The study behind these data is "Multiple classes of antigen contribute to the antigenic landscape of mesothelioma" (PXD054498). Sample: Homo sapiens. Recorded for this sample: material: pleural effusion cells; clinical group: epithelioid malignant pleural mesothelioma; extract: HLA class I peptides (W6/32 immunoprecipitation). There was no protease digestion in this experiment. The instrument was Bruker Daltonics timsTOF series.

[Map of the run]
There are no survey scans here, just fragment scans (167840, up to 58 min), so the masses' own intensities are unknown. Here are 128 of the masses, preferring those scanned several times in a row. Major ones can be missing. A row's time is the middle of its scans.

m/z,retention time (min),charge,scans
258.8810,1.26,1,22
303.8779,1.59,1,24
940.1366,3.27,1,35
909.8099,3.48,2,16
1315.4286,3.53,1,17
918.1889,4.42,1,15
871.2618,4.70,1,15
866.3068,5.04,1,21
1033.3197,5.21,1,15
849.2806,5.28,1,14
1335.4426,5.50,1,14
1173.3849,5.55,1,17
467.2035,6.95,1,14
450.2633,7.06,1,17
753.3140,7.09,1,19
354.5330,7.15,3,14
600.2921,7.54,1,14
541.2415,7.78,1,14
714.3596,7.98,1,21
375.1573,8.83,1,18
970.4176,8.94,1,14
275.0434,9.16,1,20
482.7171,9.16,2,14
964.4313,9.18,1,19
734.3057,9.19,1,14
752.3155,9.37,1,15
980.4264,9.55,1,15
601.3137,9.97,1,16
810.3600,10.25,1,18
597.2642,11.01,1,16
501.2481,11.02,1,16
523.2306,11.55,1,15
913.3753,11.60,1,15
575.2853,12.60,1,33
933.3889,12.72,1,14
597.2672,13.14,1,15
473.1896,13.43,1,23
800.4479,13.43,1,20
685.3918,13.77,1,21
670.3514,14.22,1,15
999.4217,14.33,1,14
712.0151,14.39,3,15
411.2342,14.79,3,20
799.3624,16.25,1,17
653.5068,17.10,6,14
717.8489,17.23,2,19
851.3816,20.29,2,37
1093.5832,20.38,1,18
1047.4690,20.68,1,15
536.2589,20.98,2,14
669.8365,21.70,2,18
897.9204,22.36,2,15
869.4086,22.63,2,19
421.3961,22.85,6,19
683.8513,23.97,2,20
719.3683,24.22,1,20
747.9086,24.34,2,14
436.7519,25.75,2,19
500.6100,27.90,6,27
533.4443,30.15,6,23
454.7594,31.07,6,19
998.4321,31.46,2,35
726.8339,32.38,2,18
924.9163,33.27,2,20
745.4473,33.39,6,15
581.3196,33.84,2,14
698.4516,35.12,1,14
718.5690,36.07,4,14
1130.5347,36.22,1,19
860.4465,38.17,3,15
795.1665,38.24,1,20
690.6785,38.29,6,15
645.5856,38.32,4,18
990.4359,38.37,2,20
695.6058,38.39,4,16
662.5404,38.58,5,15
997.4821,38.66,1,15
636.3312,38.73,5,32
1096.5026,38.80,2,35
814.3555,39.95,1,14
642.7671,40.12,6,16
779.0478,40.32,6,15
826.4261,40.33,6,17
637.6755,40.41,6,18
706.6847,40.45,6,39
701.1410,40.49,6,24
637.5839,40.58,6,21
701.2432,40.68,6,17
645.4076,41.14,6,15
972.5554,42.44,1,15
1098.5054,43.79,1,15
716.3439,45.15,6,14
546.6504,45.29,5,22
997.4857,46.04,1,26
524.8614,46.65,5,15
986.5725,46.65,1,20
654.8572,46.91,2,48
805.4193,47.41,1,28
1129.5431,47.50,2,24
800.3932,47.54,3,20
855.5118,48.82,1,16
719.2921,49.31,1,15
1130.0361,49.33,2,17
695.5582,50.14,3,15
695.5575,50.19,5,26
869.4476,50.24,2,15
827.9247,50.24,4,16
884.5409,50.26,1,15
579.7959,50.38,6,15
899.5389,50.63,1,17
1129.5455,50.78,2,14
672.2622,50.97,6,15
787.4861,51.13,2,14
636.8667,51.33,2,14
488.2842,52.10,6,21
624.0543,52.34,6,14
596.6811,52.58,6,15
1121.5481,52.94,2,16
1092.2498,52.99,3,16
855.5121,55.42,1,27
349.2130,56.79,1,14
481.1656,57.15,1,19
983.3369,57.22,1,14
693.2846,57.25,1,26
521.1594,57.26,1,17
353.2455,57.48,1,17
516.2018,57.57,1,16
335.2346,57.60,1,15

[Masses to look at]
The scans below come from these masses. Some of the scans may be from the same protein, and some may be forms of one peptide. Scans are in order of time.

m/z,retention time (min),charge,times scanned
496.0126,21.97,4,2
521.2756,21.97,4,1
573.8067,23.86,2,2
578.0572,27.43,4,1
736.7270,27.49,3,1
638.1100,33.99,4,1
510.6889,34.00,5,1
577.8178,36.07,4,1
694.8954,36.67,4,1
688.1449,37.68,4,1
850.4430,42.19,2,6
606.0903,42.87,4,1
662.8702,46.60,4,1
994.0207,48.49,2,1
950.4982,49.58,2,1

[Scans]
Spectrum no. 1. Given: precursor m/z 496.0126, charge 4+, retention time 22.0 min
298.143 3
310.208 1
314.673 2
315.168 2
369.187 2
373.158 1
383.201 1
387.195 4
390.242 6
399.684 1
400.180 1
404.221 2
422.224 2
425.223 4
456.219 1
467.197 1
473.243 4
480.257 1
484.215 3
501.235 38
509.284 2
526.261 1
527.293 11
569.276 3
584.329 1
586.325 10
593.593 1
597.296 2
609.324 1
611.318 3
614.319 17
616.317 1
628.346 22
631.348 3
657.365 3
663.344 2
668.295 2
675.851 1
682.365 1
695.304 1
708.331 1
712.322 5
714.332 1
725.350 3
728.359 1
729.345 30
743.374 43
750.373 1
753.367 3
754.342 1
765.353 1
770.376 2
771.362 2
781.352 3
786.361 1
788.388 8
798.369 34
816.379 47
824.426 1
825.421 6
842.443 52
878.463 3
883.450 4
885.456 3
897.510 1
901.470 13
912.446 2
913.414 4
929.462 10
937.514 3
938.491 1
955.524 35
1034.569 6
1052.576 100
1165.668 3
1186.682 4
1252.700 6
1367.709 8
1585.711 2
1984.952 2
Marked peaks: [(390.242, "y3 +SKR"), (527.293, "y4 +H"), (628.346, "y5 +T"), (314.673, "y5^2"), (743.374, "y6 +D"), (842.443, "y7 +V"), (955.524, "y8 +L"), (1052.576, "y9 +P"), (1165.668, "y10 +L"), (1252.700, "y11 +S"), (1367.709, "y12 +D"), (387.195, "b3 +RET"), (501.235, "b4 +N"), (614.319, "b5 +L"), (729.345, "b6 +D"), (816.379, "b7 +S"), (929.462, "b8 +L"), (509.284, "y4-H2O"), (611.318, "y5-NH3"), (824.426, "y7-H2O"), (825.421, "y7-NH3"), (937.514, "y8-H2O"), (938.491, "y8-NH3"), (1034.569, "y9-H2O"), (675.851, "y12-NH3^2"), (369.187, "b3-H2O"), (484.215, "b4-NH3"), (597.296, "b5-NH3"), (712.322, "b6-NH3"), (798.369, "b7-H2O"), (399.684, "b7-H2O^2"), (400.180, "b7-NH3^2"), (912.446, "b8-NH3"), (473.243, "a4"), (586.325, "a5"), (788.388, "a7"), (901.470, "a8"), (310.208, "int. PLV"), (663.344, "int. PLVDTH")]
Putative peptide: RETNLDSLPLVDTHSKR, probability 0.99

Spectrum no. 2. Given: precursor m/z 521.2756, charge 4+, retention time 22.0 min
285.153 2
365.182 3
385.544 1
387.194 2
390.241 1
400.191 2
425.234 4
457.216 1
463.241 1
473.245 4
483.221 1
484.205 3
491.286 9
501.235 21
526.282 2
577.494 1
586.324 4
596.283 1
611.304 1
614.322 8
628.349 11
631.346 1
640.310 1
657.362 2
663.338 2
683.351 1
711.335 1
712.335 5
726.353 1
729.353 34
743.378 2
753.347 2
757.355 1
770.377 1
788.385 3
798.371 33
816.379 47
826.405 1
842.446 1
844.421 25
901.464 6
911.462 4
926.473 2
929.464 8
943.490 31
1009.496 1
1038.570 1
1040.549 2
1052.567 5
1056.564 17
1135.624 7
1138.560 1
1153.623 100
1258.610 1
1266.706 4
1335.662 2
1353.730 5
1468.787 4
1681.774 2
Relative to scan 1, this peptide measures about 101.05 Da heavier. Shared peaks include scan 1's b3, b4, b5, b6, b7 and b8. Moved by the same mass: scan 1's y3 to 491.286 (y4 here), y4 to 628.349 (y5 here), y6 to 844.421 (y7 here), y7 to 943.490 (y8 here), y8 to 1056.564 (y9 here).
Marked peaks: [(491.286, "y4"), (628.349, "y5 +H"), (844.421, "y7 +DT"), (943.490, "y8 +V"), (1056.564, "y9 +L"), (1153.623, "y10 +P"), (1266.706, "y11 +L"), (1468.787, "y13 +DS"), (387.194, "b3 +RET"), (501.235, "b4 +N"), (614.322, "b5 +L"), (729.353, "b6 +D"), (365.182, "b6^2"), (816.379, "b7 +S"), (929.464, "b8 +L"), (826.405, "y7-H2O"), (926.473, "y8-NH3"), (463.241, "y8-H2O^2"), (1038.570, "y9-H2O"), (1135.624, "y10-H2O"), (483.221, "b4-H2O"), (484.205, "b4-NH3"), (711.335, "b6-H2O"), (712.335, "b6-NH3"), (798.371, "b7-H2O"), (911.462, "b8-H2O"), (1009.496, "b9-NH3"), (1335.662, "b12-H2O"), (473.245, "a4"), (586.324, "a5"), (788.385, "a7"), (901.464, "a8"), (425.234, "int. PLVD"), (526.282, "int. PLVDT"), (663.338, "int. PLVDTH")]
Putative peptide: RETNLDSLPLVDTHSKRT, probability 0.99

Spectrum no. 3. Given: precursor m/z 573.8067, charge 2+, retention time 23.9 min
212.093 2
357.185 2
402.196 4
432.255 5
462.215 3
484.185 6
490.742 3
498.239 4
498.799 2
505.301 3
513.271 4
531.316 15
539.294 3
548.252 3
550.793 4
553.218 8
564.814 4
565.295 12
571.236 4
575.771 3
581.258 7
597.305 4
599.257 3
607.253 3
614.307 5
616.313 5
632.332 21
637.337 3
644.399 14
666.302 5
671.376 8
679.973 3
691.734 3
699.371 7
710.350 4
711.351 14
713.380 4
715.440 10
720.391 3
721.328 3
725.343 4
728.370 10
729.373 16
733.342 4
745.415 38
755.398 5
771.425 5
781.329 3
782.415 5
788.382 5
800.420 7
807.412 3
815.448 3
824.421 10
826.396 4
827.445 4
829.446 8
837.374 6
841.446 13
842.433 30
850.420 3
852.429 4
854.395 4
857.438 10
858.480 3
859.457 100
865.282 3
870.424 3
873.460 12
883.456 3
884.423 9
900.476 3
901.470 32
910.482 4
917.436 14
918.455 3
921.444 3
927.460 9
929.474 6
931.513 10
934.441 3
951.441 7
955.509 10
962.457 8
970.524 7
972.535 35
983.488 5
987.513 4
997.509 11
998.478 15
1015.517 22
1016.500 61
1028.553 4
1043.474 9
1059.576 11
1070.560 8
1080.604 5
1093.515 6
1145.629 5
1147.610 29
Marked peaks: [(632.332, "y5"), (745.415, "y6 +L"), (859.457, "y7 +N"), (972.535, "y8 +L"), (1059.576, "y9 +S"), (402.196, "b4"), (671.376, "b6 +LR"), (800.420, "b7 +E"), (901.470, "b8 +T"), (1015.517, "b9 +N"), (841.446, "y7-H2O"), (842.433, "y7-NH3"), (955.509, "y8-NH3"), (782.415, "b7-H2O"), (883.456, "b8-H2O"), (997.509, "b9-H2O"), (998.478, "b9-NH3"), (987.513, "a9"), (565.295, "parent-NH3^2"), (513.271, "int. NLRE")]
Putative peptide: SSLNLRETNL, probability 0.99

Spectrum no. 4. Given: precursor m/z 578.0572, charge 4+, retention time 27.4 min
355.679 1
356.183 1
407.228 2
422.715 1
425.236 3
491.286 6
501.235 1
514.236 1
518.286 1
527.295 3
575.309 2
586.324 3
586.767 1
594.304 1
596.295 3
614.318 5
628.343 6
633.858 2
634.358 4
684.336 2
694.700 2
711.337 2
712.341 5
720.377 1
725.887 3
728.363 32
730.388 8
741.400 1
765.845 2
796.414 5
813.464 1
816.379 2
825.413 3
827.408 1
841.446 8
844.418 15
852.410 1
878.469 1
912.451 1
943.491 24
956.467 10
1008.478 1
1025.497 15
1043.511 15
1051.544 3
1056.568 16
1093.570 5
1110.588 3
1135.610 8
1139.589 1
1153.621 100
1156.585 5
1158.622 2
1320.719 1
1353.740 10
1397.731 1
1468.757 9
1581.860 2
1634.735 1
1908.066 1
Against scan 2, the neutral mass is about 227.13 Da heavier. Shared peaks include that scan's y4, y5, y7, y8, y9, y10 and y13. Moved by the same mass: scan 2's b3 to 614.318 (b5 here), b4 to 728.363 (b6 here), b5 to 841.446 (b7 here), b6 to 956.467 (b8 here), b7 to 1043.511 (b9 here).
Marked peaks: [(491.286, "y4"), (628.343, "y5 +H"), (844.418, "y7 +DT"), (422.715, "y7^2"), (943.491, "y8 +V"), (1056.568, "y9 +L"), (1153.621, "y10 +P"), (633.858, "y11^2 +L"), (1353.740, "y12 +S"), (1468.757, "y13 +D"), (1581.860, "y14 +L"), (694.700, "y18^3"), (614.318, "b5"), (728.363, "b6 +N"), (841.446, "b7 +L"), (956.467, "b8 +D"), (1043.511, "b9 +S"), (1156.585, "b10 +L"), (827.408, "y7-NH3"), (1135.610, "y10-H2O"), (725.887, "y13-H2O^2"), (711.337, "b6-NH3"), (355.679, "b6-H2O^2"), (1025.497, "b9-H2O"), (586.324, "a5"), (425.236, "int. PLVD"), (501.235, "int. RETN")]
Putative peptide: NLRETNLDSLPLVDTHSKRT, probability 0.99

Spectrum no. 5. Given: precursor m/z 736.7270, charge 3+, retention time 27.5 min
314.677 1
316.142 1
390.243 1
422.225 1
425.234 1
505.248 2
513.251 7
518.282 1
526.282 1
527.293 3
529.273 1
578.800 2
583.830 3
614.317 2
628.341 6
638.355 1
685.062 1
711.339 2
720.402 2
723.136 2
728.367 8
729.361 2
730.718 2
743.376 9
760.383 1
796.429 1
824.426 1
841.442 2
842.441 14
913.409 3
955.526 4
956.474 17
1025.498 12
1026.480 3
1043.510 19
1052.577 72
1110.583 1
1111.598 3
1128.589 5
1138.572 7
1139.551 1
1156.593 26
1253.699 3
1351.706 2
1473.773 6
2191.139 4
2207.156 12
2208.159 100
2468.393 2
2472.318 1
Compared with scan 4, the neutral mass is about 101.04 Da lighter. Recurring here: that scan's b5, b6, b7, b8, b9 and b10. Shifted by that mass: that scan's y4 to 390.243 (y3 here), y5 to 527.293 (y4 here), y7 to 743.376 (y6 here), y8 to 842.441 (y7 here), y9 to 955.526 (y8 here).
Marked peaks: [(390.243, "y3 +SKR"), (527.293, "y4 +H"), (628.341, "y5 +T"), (314.677, "y5^2"), (743.376, "y6 +D"), (842.441, "y7 +V"), (955.526, "y8 +L"), (1052.577, "y9 +P"), (614.317, "b5"), (728.367, "b6 +N"), (841.442, "b7 +L"), (956.474, "b8 +D"), (1043.510, "b9 +S"), (1156.593, "b10 +L"), (578.800, "b10^2"), (518.282, "y9-NH3^2"), (711.339, "b6-NH3"), (824.426, "b7-NH3"), (1025.498, "b9-H2O"), (1026.480, "b9-NH3"), (513.251, "b9-H2O^2"), (1138.572, "b10-H2O"), (1139.551, "b10-NH3"), (1128.589, "a10"), (730.718, "parent-H2O^3"), (2208.159, "parent"), (425.234, "int. PLVD"), (526.282, "int. PLVDT"), (729.361, "b6+i")]
Putative peptide: NLRETNLDSLPLVDTHSKR, probability 0.99

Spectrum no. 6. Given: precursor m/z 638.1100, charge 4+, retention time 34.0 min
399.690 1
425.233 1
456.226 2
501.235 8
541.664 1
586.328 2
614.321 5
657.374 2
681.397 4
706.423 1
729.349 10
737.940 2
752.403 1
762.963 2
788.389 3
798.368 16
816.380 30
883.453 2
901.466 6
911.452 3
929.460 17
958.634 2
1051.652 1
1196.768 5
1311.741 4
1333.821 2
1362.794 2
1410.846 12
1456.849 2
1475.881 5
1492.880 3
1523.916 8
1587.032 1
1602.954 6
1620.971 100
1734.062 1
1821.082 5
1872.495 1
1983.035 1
Relative to scan 2, this peptide measures about 467.34 Da heavier. Shared peaks include that scan's b4, b5, b6, b7 and b8. Moved by the same mass: that scan's y4 to 958.634 (y8 here), y8 to 1410.846 (y12 here), y9 to 1523.916 (y13 here), y10 to 1620.971 (y14 here), y11 to 1734.062 (y15 here).
Marked peaks: [(958.634, "y8"), (1410.846, "y12"), (1523.916, "y13 +L"), (1620.971, "y14 +P"), (1734.062, "y15 +L"), (1821.082, "y16 +S"), (501.235, "b4"), (614.321, "b5 +L"), (729.349, "b6 +D"), (816.380, "b7 +S"), (929.460, "b8 +L"), (1602.954, "y14-H2O"), (798.368, "b7-H2O"), (399.690, "b7-H2O^2"), (911.452, "b8-H2O"), (456.226, "b8-H2O^2"), (586.328, "a5"), (788.389, "a7"), (901.466, "a8"), (425.233, "int. PLVD")]
Putative peptide: RETNLDSLPLVDTHSKRTLLIK, probability 0.90

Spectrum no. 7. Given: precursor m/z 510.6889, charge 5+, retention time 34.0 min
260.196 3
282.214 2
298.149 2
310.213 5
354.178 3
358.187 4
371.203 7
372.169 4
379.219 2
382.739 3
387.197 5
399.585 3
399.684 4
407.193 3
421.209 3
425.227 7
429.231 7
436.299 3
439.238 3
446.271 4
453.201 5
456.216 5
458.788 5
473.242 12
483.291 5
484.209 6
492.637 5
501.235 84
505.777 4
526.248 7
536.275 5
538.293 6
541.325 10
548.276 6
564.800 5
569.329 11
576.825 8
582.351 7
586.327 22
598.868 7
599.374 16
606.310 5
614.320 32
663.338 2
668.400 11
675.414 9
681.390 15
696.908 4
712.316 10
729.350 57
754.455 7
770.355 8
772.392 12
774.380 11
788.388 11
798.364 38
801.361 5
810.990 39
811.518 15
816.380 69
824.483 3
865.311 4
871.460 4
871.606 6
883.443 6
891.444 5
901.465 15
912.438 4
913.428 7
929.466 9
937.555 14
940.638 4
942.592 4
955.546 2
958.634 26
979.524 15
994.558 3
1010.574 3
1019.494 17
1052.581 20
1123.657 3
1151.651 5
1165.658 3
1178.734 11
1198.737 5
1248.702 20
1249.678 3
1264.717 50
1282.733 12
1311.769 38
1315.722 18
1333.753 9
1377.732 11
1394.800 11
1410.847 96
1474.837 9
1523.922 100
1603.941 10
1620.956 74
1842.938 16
The same neutral mass as scan 6, in a different charge state and at about the same time. Recurring here: that scan's b4, b5, b6, b7, b8, y8, y12 and y13.
Marked peaks: [(260.196, "y2 +IK"), (871.606, "y7"), (958.634, "y8 +S"), (399.585, "y10^3 +TH"), (1311.769, "y11 +D"), (1410.847, "y12 +V"), (1523.922, "y13 +L"), (810.990, "y14^2 +P"), (387.197, "b3 +RET"), (501.235, "b4 +N"), (614.320, "b5 +L"), (729.350, "b6 +D"), (816.380, "b7 +S"), (929.466, "b8 +L"), (1178.734, "y10-H2O"), (1603.941, "y14-NH3"), (484.209, "b4-NH3"), (712.316, "b6-NH3"), (798.364, "b7-H2O"), (912.438, "b8-NH3"), (473.242, "a4"), (586.327, "a5"), (788.388, "a7"), (901.465, "a8"), (310.213, "int. PLV"), (429.231, "int. LDSL"), (453.201, "int. VDTH"), (663.338, "int. PLVDTH")]
Putative peptide: RETNLDSLPLVDTHSKRTLLIK, probability 0.99

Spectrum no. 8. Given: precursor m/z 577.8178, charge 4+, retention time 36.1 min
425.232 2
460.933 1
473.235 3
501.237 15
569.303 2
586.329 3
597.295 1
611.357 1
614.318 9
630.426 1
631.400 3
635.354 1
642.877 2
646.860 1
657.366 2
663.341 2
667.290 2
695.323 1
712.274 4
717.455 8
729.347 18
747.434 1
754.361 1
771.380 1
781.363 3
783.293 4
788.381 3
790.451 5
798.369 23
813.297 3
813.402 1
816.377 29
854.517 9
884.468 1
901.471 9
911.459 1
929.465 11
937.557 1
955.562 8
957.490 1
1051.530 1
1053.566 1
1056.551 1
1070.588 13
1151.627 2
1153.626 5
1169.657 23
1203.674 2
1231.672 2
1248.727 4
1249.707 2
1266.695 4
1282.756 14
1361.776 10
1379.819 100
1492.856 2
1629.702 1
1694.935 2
Against scan 2, the neutral mass is about 226.17 Da heavier. Shared peaks include that scan's b4, b5, b6, b7 and b8. Shifted by that mass: that scan's y4 to 717.455 (y6 here), y5 to 854.517 (y7 here), y7 to 1070.588 (y9 here), y8 to 1169.657 (y10 here), y9 to 1282.756 (y11 here).
Marked peaks: [(630.426, "y5"), (717.455, "y6 +S"), (854.517, "y7 +H"), (955.562, "y8 +T"), (1070.588, "y9 +D"), (1169.657, "y10 +V"), (1282.756, "y11 +L"), (1492.856, "y13 +LP"), (790.451, "y14^2 +S"), (1694.935, "y15 +D"), (501.237, "b4"), (614.318, "b5 +L"), (729.347, "b6 +D"), (816.377, "b7 +S"), (929.465, "b8 +L"), (937.557, "y8-H2O"), (1053.566, "y9-NH3"), (1151.627, "y10-H2O"), (1361.776, "y12-H2O"), (597.295, "b5-NH3"), (798.369, "b7-H2O"), (911.459, "b8-H2O"), (586.329, "a5"), (788.381, "a7"), (901.471, "a8"), (425.232, "int. PLVD"), (663.341, "int. PLVDTH")]
Putative peptide: RETNLDSLPLVDTHSKRTLL, probability 0.99

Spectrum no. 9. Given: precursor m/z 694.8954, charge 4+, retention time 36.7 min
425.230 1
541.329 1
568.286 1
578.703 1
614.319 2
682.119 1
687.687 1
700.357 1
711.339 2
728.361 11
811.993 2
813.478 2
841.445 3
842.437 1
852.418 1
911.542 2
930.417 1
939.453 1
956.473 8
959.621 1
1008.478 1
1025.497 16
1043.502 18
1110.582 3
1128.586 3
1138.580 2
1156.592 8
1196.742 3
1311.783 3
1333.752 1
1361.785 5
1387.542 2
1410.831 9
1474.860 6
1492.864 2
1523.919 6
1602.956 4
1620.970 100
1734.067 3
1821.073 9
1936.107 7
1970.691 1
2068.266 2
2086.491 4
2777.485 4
Against scan 6, the neutral mass is about 227.14 Da heavier. Recurring here: scan 6's y12, y13, y14, y15 and y16. Moved by the same mass: scan 6's b4 to 728.361 (b6 here), b5 to 841.445 (b7 here), b6 to 956.473 (b8 here), b7 to 1043.502 (b9 here), b8 to 1156.592 (b10 here).
Marked peaks: [(1196.742, "y10"), (1311.783, "y11 +D"), (1410.831, "y12 +V"), (1523.919, "y13 +L"), (1620.970, "y14 +P"), (1734.067, "y15 +L"), (1821.073, "y16 +S"), (1936.107, "y17 +D"), (614.319, "b5"), (728.361, "b6 +N"), (841.445, "b7 +L"), (956.473, "b8 +D"), (1043.502, "b9 +S"), (1156.592, "b10 +L"), (1602.956, "y14-H2O"), (711.339, "b6-NH3"), (939.453, "b8-NH3"), (1025.497, "b9-H2O"), (1138.580, "b10-H2O"), (1128.586, "a10"), (425.230, "int. PLVD"), (842.437, "b7+i")]
Putative peptide: NLRETNLDSLPLVDTHSKRTLLIK, probability 0.90

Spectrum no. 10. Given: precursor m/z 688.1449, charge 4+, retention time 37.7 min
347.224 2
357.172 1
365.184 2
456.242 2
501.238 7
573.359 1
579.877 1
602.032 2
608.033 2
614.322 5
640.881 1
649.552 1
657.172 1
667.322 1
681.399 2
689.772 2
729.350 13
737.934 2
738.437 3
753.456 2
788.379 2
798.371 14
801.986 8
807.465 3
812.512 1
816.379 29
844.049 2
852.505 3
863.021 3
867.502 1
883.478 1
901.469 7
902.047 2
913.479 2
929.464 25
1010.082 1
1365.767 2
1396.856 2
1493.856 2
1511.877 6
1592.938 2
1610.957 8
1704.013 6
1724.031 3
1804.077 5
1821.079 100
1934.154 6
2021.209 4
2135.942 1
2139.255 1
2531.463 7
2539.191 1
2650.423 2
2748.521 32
Relative to scan 6, this peptide measures about 200.14 Da heavier. Recurring here: scan 6's b4, b5, b6, b7 and b8. Shifted by that mass: scan 6's y12 to 1610.957 (y14 here), y13 to 1724.031 (y15 here), y14 to 1821.079 (y16 here), y16 to 2021.209 (y18 here).
Marked peaks: [(347.224, "y3 +KTV"), (579.877, "y10^2"), (1396.856, "y12 +TH"), (1511.877, "y13 +D"), (1610.957, "y14 +V"), (1724.031, "y15 +L"), (1821.079, "y16 +P"), (1934.154, "y17 +L"), (2021.209, "y18 +S"), (501.238, "b4"), (614.322, "b5 +L"), (729.350, "b6 +D"), (365.184, "b6^2"), (816.379, "b7 +S"), (929.464, "b8 +L"), (1493.856, "y13-H2O"), (1592.938, "y14-H2O"), (1804.077, "y16-NH3"), (902.047, "y16-H2O^2"), (798.371, "b7-H2O"), (788.379, "a7"), (901.469, "a8")]
Putative peptide: RETNLDSLPLVDTHSKRTLLIKTV, probability 0.99

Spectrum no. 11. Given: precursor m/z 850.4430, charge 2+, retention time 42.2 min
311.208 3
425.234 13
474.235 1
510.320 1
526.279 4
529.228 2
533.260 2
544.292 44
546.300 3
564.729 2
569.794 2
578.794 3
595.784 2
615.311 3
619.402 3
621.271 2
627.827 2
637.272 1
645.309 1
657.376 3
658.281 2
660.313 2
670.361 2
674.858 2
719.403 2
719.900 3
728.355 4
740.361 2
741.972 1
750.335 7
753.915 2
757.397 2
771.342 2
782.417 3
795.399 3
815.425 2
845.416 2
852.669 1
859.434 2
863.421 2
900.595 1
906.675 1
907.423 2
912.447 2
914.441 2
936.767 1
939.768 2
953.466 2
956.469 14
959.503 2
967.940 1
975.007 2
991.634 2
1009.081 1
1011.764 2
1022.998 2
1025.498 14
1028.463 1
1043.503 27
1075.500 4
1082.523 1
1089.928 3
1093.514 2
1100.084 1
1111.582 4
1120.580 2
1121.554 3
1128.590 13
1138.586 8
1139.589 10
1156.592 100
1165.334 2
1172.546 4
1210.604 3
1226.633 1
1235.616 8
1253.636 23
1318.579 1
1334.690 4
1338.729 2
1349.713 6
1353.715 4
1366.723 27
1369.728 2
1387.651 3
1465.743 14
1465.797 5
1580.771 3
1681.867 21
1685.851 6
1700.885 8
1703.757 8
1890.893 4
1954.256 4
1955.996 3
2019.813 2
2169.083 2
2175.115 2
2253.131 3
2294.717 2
Against scan 5, the neutral mass is about 508.29 Da lighter. Shared peaks include that scan's b6, b8, b9, b10 and b10^2. Moved by the same mass: scan 5's y9 to 544.292 (y5 here).
Marked peaks: [(544.292, "y5"), (657.376, "y6 +L"), (859.434, "y8 +DS"), (728.355, "b6"), (956.469, "b8 +LD"), (1043.503, "b9 +S"), (1156.592, "b10 +L"), (578.794, "b10^2"), (1253.636, "b11 +P"), (1366.723, "b12 +L"), (1465.797, "b13 +V"), (526.279, "y5-H2O"), (1025.498, "b9-H2O"), (1138.586, "b10-H2O"), (569.794, "b10-H2O^2"), (1235.616, "b11-H2O"), (674.858, "b12-H2O^2"), (1128.590, "a10"), (1338.729, "a12"), (425.234, "int. PLVD"), (1139.589, "b10-H2O+i")]
Putative peptide: NLRETNLDSLPLVDT, probability 0.99

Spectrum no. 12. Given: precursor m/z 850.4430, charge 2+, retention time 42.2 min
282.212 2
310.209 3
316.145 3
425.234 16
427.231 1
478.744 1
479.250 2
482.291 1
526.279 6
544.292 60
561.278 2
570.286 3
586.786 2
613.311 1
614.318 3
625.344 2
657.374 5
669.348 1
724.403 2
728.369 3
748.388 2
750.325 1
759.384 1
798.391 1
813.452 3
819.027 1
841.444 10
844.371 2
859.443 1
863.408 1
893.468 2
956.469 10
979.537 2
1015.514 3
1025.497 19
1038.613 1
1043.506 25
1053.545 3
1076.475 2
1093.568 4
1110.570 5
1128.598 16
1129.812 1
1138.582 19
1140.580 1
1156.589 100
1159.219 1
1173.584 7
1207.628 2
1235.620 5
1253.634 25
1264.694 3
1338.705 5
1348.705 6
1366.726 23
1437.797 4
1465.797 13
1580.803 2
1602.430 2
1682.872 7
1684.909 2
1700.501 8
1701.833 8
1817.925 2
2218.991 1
Same precursor as scan 11 and at about the same time. The peaks in common include scan 11's b9, b10, b11, b12, b13, y5, y6 and y8.
Marked peaks: [(544.292, "y5"), (657.374, "y6 +L"), (859.443, "y8 +DS"), (614.318, "b5"), (728.369, "b6 +N"), (841.444, "b7 +L"), (956.469, "b8 +D"), (478.744, "b8^2"), (1043.506, "b9 +S"), (1156.589, "b10 +L"), (1253.634, "b11 +P"), (1366.726, "b12 +L"), (1465.797, "b13 +V"), (1580.803, "b14 +D"), (316.145, "y3-H2O"), (526.279, "y5-H2O"), (1025.497, "b9-H2O"), (1138.582, "b10-H2O"), (570.286, "b10-NH3^2"), (1235.620, "b11-H2O"), (1348.705, "b12-H2O"), (724.403, "b13-H2O^2"), (813.452, "a7"), (1015.514, "a9"), (1128.598, "a10"), (1437.797, "a13"), (310.209, "int. PLV"), (425.234, "int. PLVD")]
Putative peptide: NLRETNLDSLPLVDT, probability 0.99

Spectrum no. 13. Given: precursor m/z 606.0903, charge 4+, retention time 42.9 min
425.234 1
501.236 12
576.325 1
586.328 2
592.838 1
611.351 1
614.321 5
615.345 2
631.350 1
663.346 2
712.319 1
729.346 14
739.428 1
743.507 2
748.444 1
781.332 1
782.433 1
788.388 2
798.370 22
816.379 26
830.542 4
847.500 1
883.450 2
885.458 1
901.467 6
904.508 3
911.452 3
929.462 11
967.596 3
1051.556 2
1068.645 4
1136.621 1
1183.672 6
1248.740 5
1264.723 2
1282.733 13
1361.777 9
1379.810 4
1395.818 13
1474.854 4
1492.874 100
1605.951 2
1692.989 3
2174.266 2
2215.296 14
Relative to scan 8, this peptide measures about 113.09 Da heavier. The peaks in common include scan 8's b4, b5, b6, b7 and b8. Shifted by that mass: scan 8's y5 to 743.507 (y6 here), y6 to 830.542 (y7 here), y7 to 967.596 (y8 here), y8 to 1068.645 (y9 here), y9 to 1183.672 (y10 here).
Marked peaks: [(743.507, "y6"), (830.542, "y7 +S"), (967.596, "y8 +H"), (1068.645, "y9 +T"), (1183.672, "y10 +D"), (1282.733, "y11 +V"), (1395.818, "y12 +L"), (1492.874, "y13 +P"), (1605.951, "y14 +L"), (1692.989, "y15 +S"), (904.508, "y16^2 +D"), (501.236, "b4"), (614.321, "b5 +L"), (729.346, "b6 +D"), (816.379, "b7 +S"), (929.462, "b8 +L"), (1264.723, "y11-H2O"), (1474.854, "y13-H2O"), (712.319, "b6-NH3"), (798.370, "b7-H2O"), (911.452, "b8-H2O"), (1136.621, "b20-H2O^2"), (586.328, "a5"), (788.388, "a7"), (901.467, "a8"), (425.234, "int. PLVD"), (663.346, "int. PLVDTH")]
Putative peptide: RETNLDSLPLVDTHSKRTLLI, probability 0.99

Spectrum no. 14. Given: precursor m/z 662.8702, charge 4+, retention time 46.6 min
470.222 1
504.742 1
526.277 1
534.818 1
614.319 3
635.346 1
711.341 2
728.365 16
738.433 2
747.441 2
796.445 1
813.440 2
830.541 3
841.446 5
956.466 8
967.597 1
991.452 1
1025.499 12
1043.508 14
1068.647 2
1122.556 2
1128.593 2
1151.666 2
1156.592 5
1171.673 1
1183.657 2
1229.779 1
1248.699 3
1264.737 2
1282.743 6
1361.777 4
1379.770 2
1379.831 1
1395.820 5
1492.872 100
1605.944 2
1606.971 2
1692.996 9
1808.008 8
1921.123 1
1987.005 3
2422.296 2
Compared with scan 9, this peptide measures about 128.10 Da lighter. The peaks in common include scan 9's b5, b6, b7, b8, b9 and b10. Shifted by that mass: that scan's y10 to 1068.647 (y9 here), y11 to 1183.657 (y10 here), y12 to 1282.743 (y11 here), y13 to 1395.820 (y12 here), y14 to 1492.872 (y13 here).
Marked peaks: [(830.541, "y7"), (967.597, "y8 +H"), (1068.647, "y9 +T"), (534.818, "y9^2"), (1183.657, "y10 +D"), (1282.743, "y11 +V"), (1395.820, "y12 +L"), (1492.872, "y13 +P"), (1605.944, "y14 +L"), (1692.996, "y15 +S"), (1808.008, "y16 +D"), (1921.123, "y17 +L"), (614.319, "b5"), (728.365, "b6 +N"), (841.446, "b7 +L"), (956.466, "b8 +D"), (1043.508, "b9 +S"), (1156.592, "b10 +L"), (1264.737, "y11-H2O"), (738.433, "y13-NH3^2"), (711.341, "b6-NH3"), (470.222, "b8-NH3^2"), (1025.499, "b9-H2O"), (813.440, "a7"), (1128.593, "a10"), (526.277, "int. PLVDT"), (1606.971, "y14+i")]
Putative peptide: NLRETNLDSLPLVDTHSKRTLLI, probability 0.99

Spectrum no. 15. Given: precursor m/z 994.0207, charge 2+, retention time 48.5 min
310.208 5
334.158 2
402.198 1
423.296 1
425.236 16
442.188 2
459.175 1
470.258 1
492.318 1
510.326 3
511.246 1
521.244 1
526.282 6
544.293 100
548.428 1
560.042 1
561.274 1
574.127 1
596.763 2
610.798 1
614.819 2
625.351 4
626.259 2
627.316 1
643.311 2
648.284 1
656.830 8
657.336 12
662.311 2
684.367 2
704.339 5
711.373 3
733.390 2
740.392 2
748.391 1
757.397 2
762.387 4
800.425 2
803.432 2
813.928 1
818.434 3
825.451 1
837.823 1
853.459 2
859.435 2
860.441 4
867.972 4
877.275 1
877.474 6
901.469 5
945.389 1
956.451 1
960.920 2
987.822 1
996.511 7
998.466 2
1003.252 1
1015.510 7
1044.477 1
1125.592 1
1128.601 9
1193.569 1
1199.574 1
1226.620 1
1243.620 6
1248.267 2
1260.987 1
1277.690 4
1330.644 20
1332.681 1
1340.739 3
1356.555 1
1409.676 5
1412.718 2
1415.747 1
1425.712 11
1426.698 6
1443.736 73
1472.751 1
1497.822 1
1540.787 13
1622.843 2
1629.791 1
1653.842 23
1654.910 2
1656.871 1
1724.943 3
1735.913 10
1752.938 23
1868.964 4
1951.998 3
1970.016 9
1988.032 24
Compared with scan 11, the neutral mass is about 287.16 Da heavier. Recurring here: scan 11's y5 and y8. Moved by the same mass: scan 11's b6 to 1015.510 (b9 here), b8 to 1243.620 (b11 here), b9 to 1330.644 (b12 here), b10 to 1443.736 (b13 here), b11 to 1540.787 (b14 here).
Marked peaks: [(334.158, "y3 +VDT"), (544.293, "y5 +PL"), (859.435, "y8 +DSL"), (1472.751, "y13"), (402.198, "b4"), (800.425, "b7 +LRE"), (901.469, "b8 +T"), (1015.510, "b9 +N"), (1128.601, "b10 +L"), (1243.620, "b11 +D"), (1330.644, "b12 +S"), (1443.736, "b13 +L"), (1540.787, "b14 +P"), (1752.938, "b16 +LV"), (526.282, "y5-H2O"), (656.830, "b12-H2O^2"), (1425.712, "b13-H2O"), (1426.698, "b13-NH3"), (762.387, "b14-NH3^2"), (818.434, "b15-H2O^2"), (1735.913, "b16-NH3"), (867.972, "b16-H2O^2"), (1415.747, "a13"), (1724.943, "a16"), (310.208, "int. PLV"), (423.296, "int. LPLV"), (425.236, "int. PLVD")]
Putative peptide: SSLNLRETNLDSLPLVDT, probability 0.99

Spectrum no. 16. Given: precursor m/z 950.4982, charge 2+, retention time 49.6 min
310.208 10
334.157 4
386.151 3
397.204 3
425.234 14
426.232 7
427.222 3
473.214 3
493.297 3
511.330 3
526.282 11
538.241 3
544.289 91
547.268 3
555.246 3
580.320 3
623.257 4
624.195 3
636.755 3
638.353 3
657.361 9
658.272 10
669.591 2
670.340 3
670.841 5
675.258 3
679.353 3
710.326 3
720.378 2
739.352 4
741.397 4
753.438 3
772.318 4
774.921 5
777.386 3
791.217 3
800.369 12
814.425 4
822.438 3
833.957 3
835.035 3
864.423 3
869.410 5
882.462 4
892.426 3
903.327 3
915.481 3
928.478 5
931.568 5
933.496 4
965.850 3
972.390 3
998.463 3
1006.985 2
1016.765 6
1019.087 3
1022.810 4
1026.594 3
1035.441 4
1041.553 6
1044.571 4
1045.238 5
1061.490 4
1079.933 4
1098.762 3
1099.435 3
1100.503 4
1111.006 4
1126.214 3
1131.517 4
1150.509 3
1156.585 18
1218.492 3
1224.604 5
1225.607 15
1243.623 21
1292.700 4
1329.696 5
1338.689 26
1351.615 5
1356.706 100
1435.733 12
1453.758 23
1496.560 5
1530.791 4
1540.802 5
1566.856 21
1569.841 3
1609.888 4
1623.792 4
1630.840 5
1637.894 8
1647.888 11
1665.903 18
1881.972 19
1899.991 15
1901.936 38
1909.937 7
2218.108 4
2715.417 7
Compared with scan 15, this peptide measures about 87.05 Da lighter. Shared peaks include scan 15's y3 and y5. Moved by the same mass: that scan's b8 to 814.425 (b7 here), b9 to 928.478 (b8 here), b10 to 1041.553 (b9 here), b11 to 1156.585 (b10 here), b12 to 1243.623 (b11 here).
Marked peaks: [(334.157, "y3 +VDT"), (544.289, "y5 +PL"), (657.361, "y6 +L"), (814.425, "b7"), (928.478, "b8 +N"), (1041.553, "b9 +L"), (1156.585, "b10 +D"), (1243.623, "b11 +S"), (1356.706, "b12 +L"), (1453.758, "b13 +P"), (1566.856, "b14 +L"), (1665.903, "b15 +V"), (526.282, "y5-H2O"), (1225.607, "b11-H2O"), (1338.689, "b12-H2O"), (670.340, "b12-NH3^2"), (1435.733, "b13-H2O"), (774.921, "b14-H2O^2"), (1647.888, "b15-H2O"), (882.462, "b16-NH3^2"), (1637.894, "a15"), (1899.991, "parent"), (310.208, "int. PLV"), (425.234, "int. PLVD"), (426.232, "int. PLVD+i")]
Putative peptide: SLNLRETNLDSLPLVDT, probability 0.99

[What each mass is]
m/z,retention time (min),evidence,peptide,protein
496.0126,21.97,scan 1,RETNLDSLPLVDTHSKR,VIM
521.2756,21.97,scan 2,RETNLDSLPLVDTHSKRT,VIM
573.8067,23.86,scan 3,SSLNLRETNL,VIM
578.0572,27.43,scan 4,NLRETNLDSLPLVDTHSKRT,VIM
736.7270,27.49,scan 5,NLRETNLDSLPLVDTHSKR,VIM
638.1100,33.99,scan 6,RETNLDSLPLVDTHSKRTLLIK,VIM
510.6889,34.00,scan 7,RETNLDSLPLVDTHSKRTLLIK,VIM
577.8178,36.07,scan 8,RETNLDSLPLVDTHSKRTLL,VIM
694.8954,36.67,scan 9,NLRETNLDSLPLVDTHSKRTLLIK,VIM
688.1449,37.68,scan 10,RETNLDSLPLVDTHSKRTLLIKTV,VIM
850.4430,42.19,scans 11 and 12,NLRETNLDSLPLVDT,VIM
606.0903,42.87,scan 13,RETNLDSLPLVDTHSKRTLLI,VIM
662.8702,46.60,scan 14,NLRETNLDSLPLVDTHSKRTLLI,VIM
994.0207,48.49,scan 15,SSLNLRETNLDSLPLVDT,VIM
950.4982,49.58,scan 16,SLNLRETNLDSLPLVDT,VIM

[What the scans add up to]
- Scans 1, 2, 3, 4, 5, 6, 7, 8, 9, 10, 11, 12, 13, 14, 15 and 16: 14 peptides of Vimentin (VIM, P08670). These scans cover residues 419-447 of its 466 residues.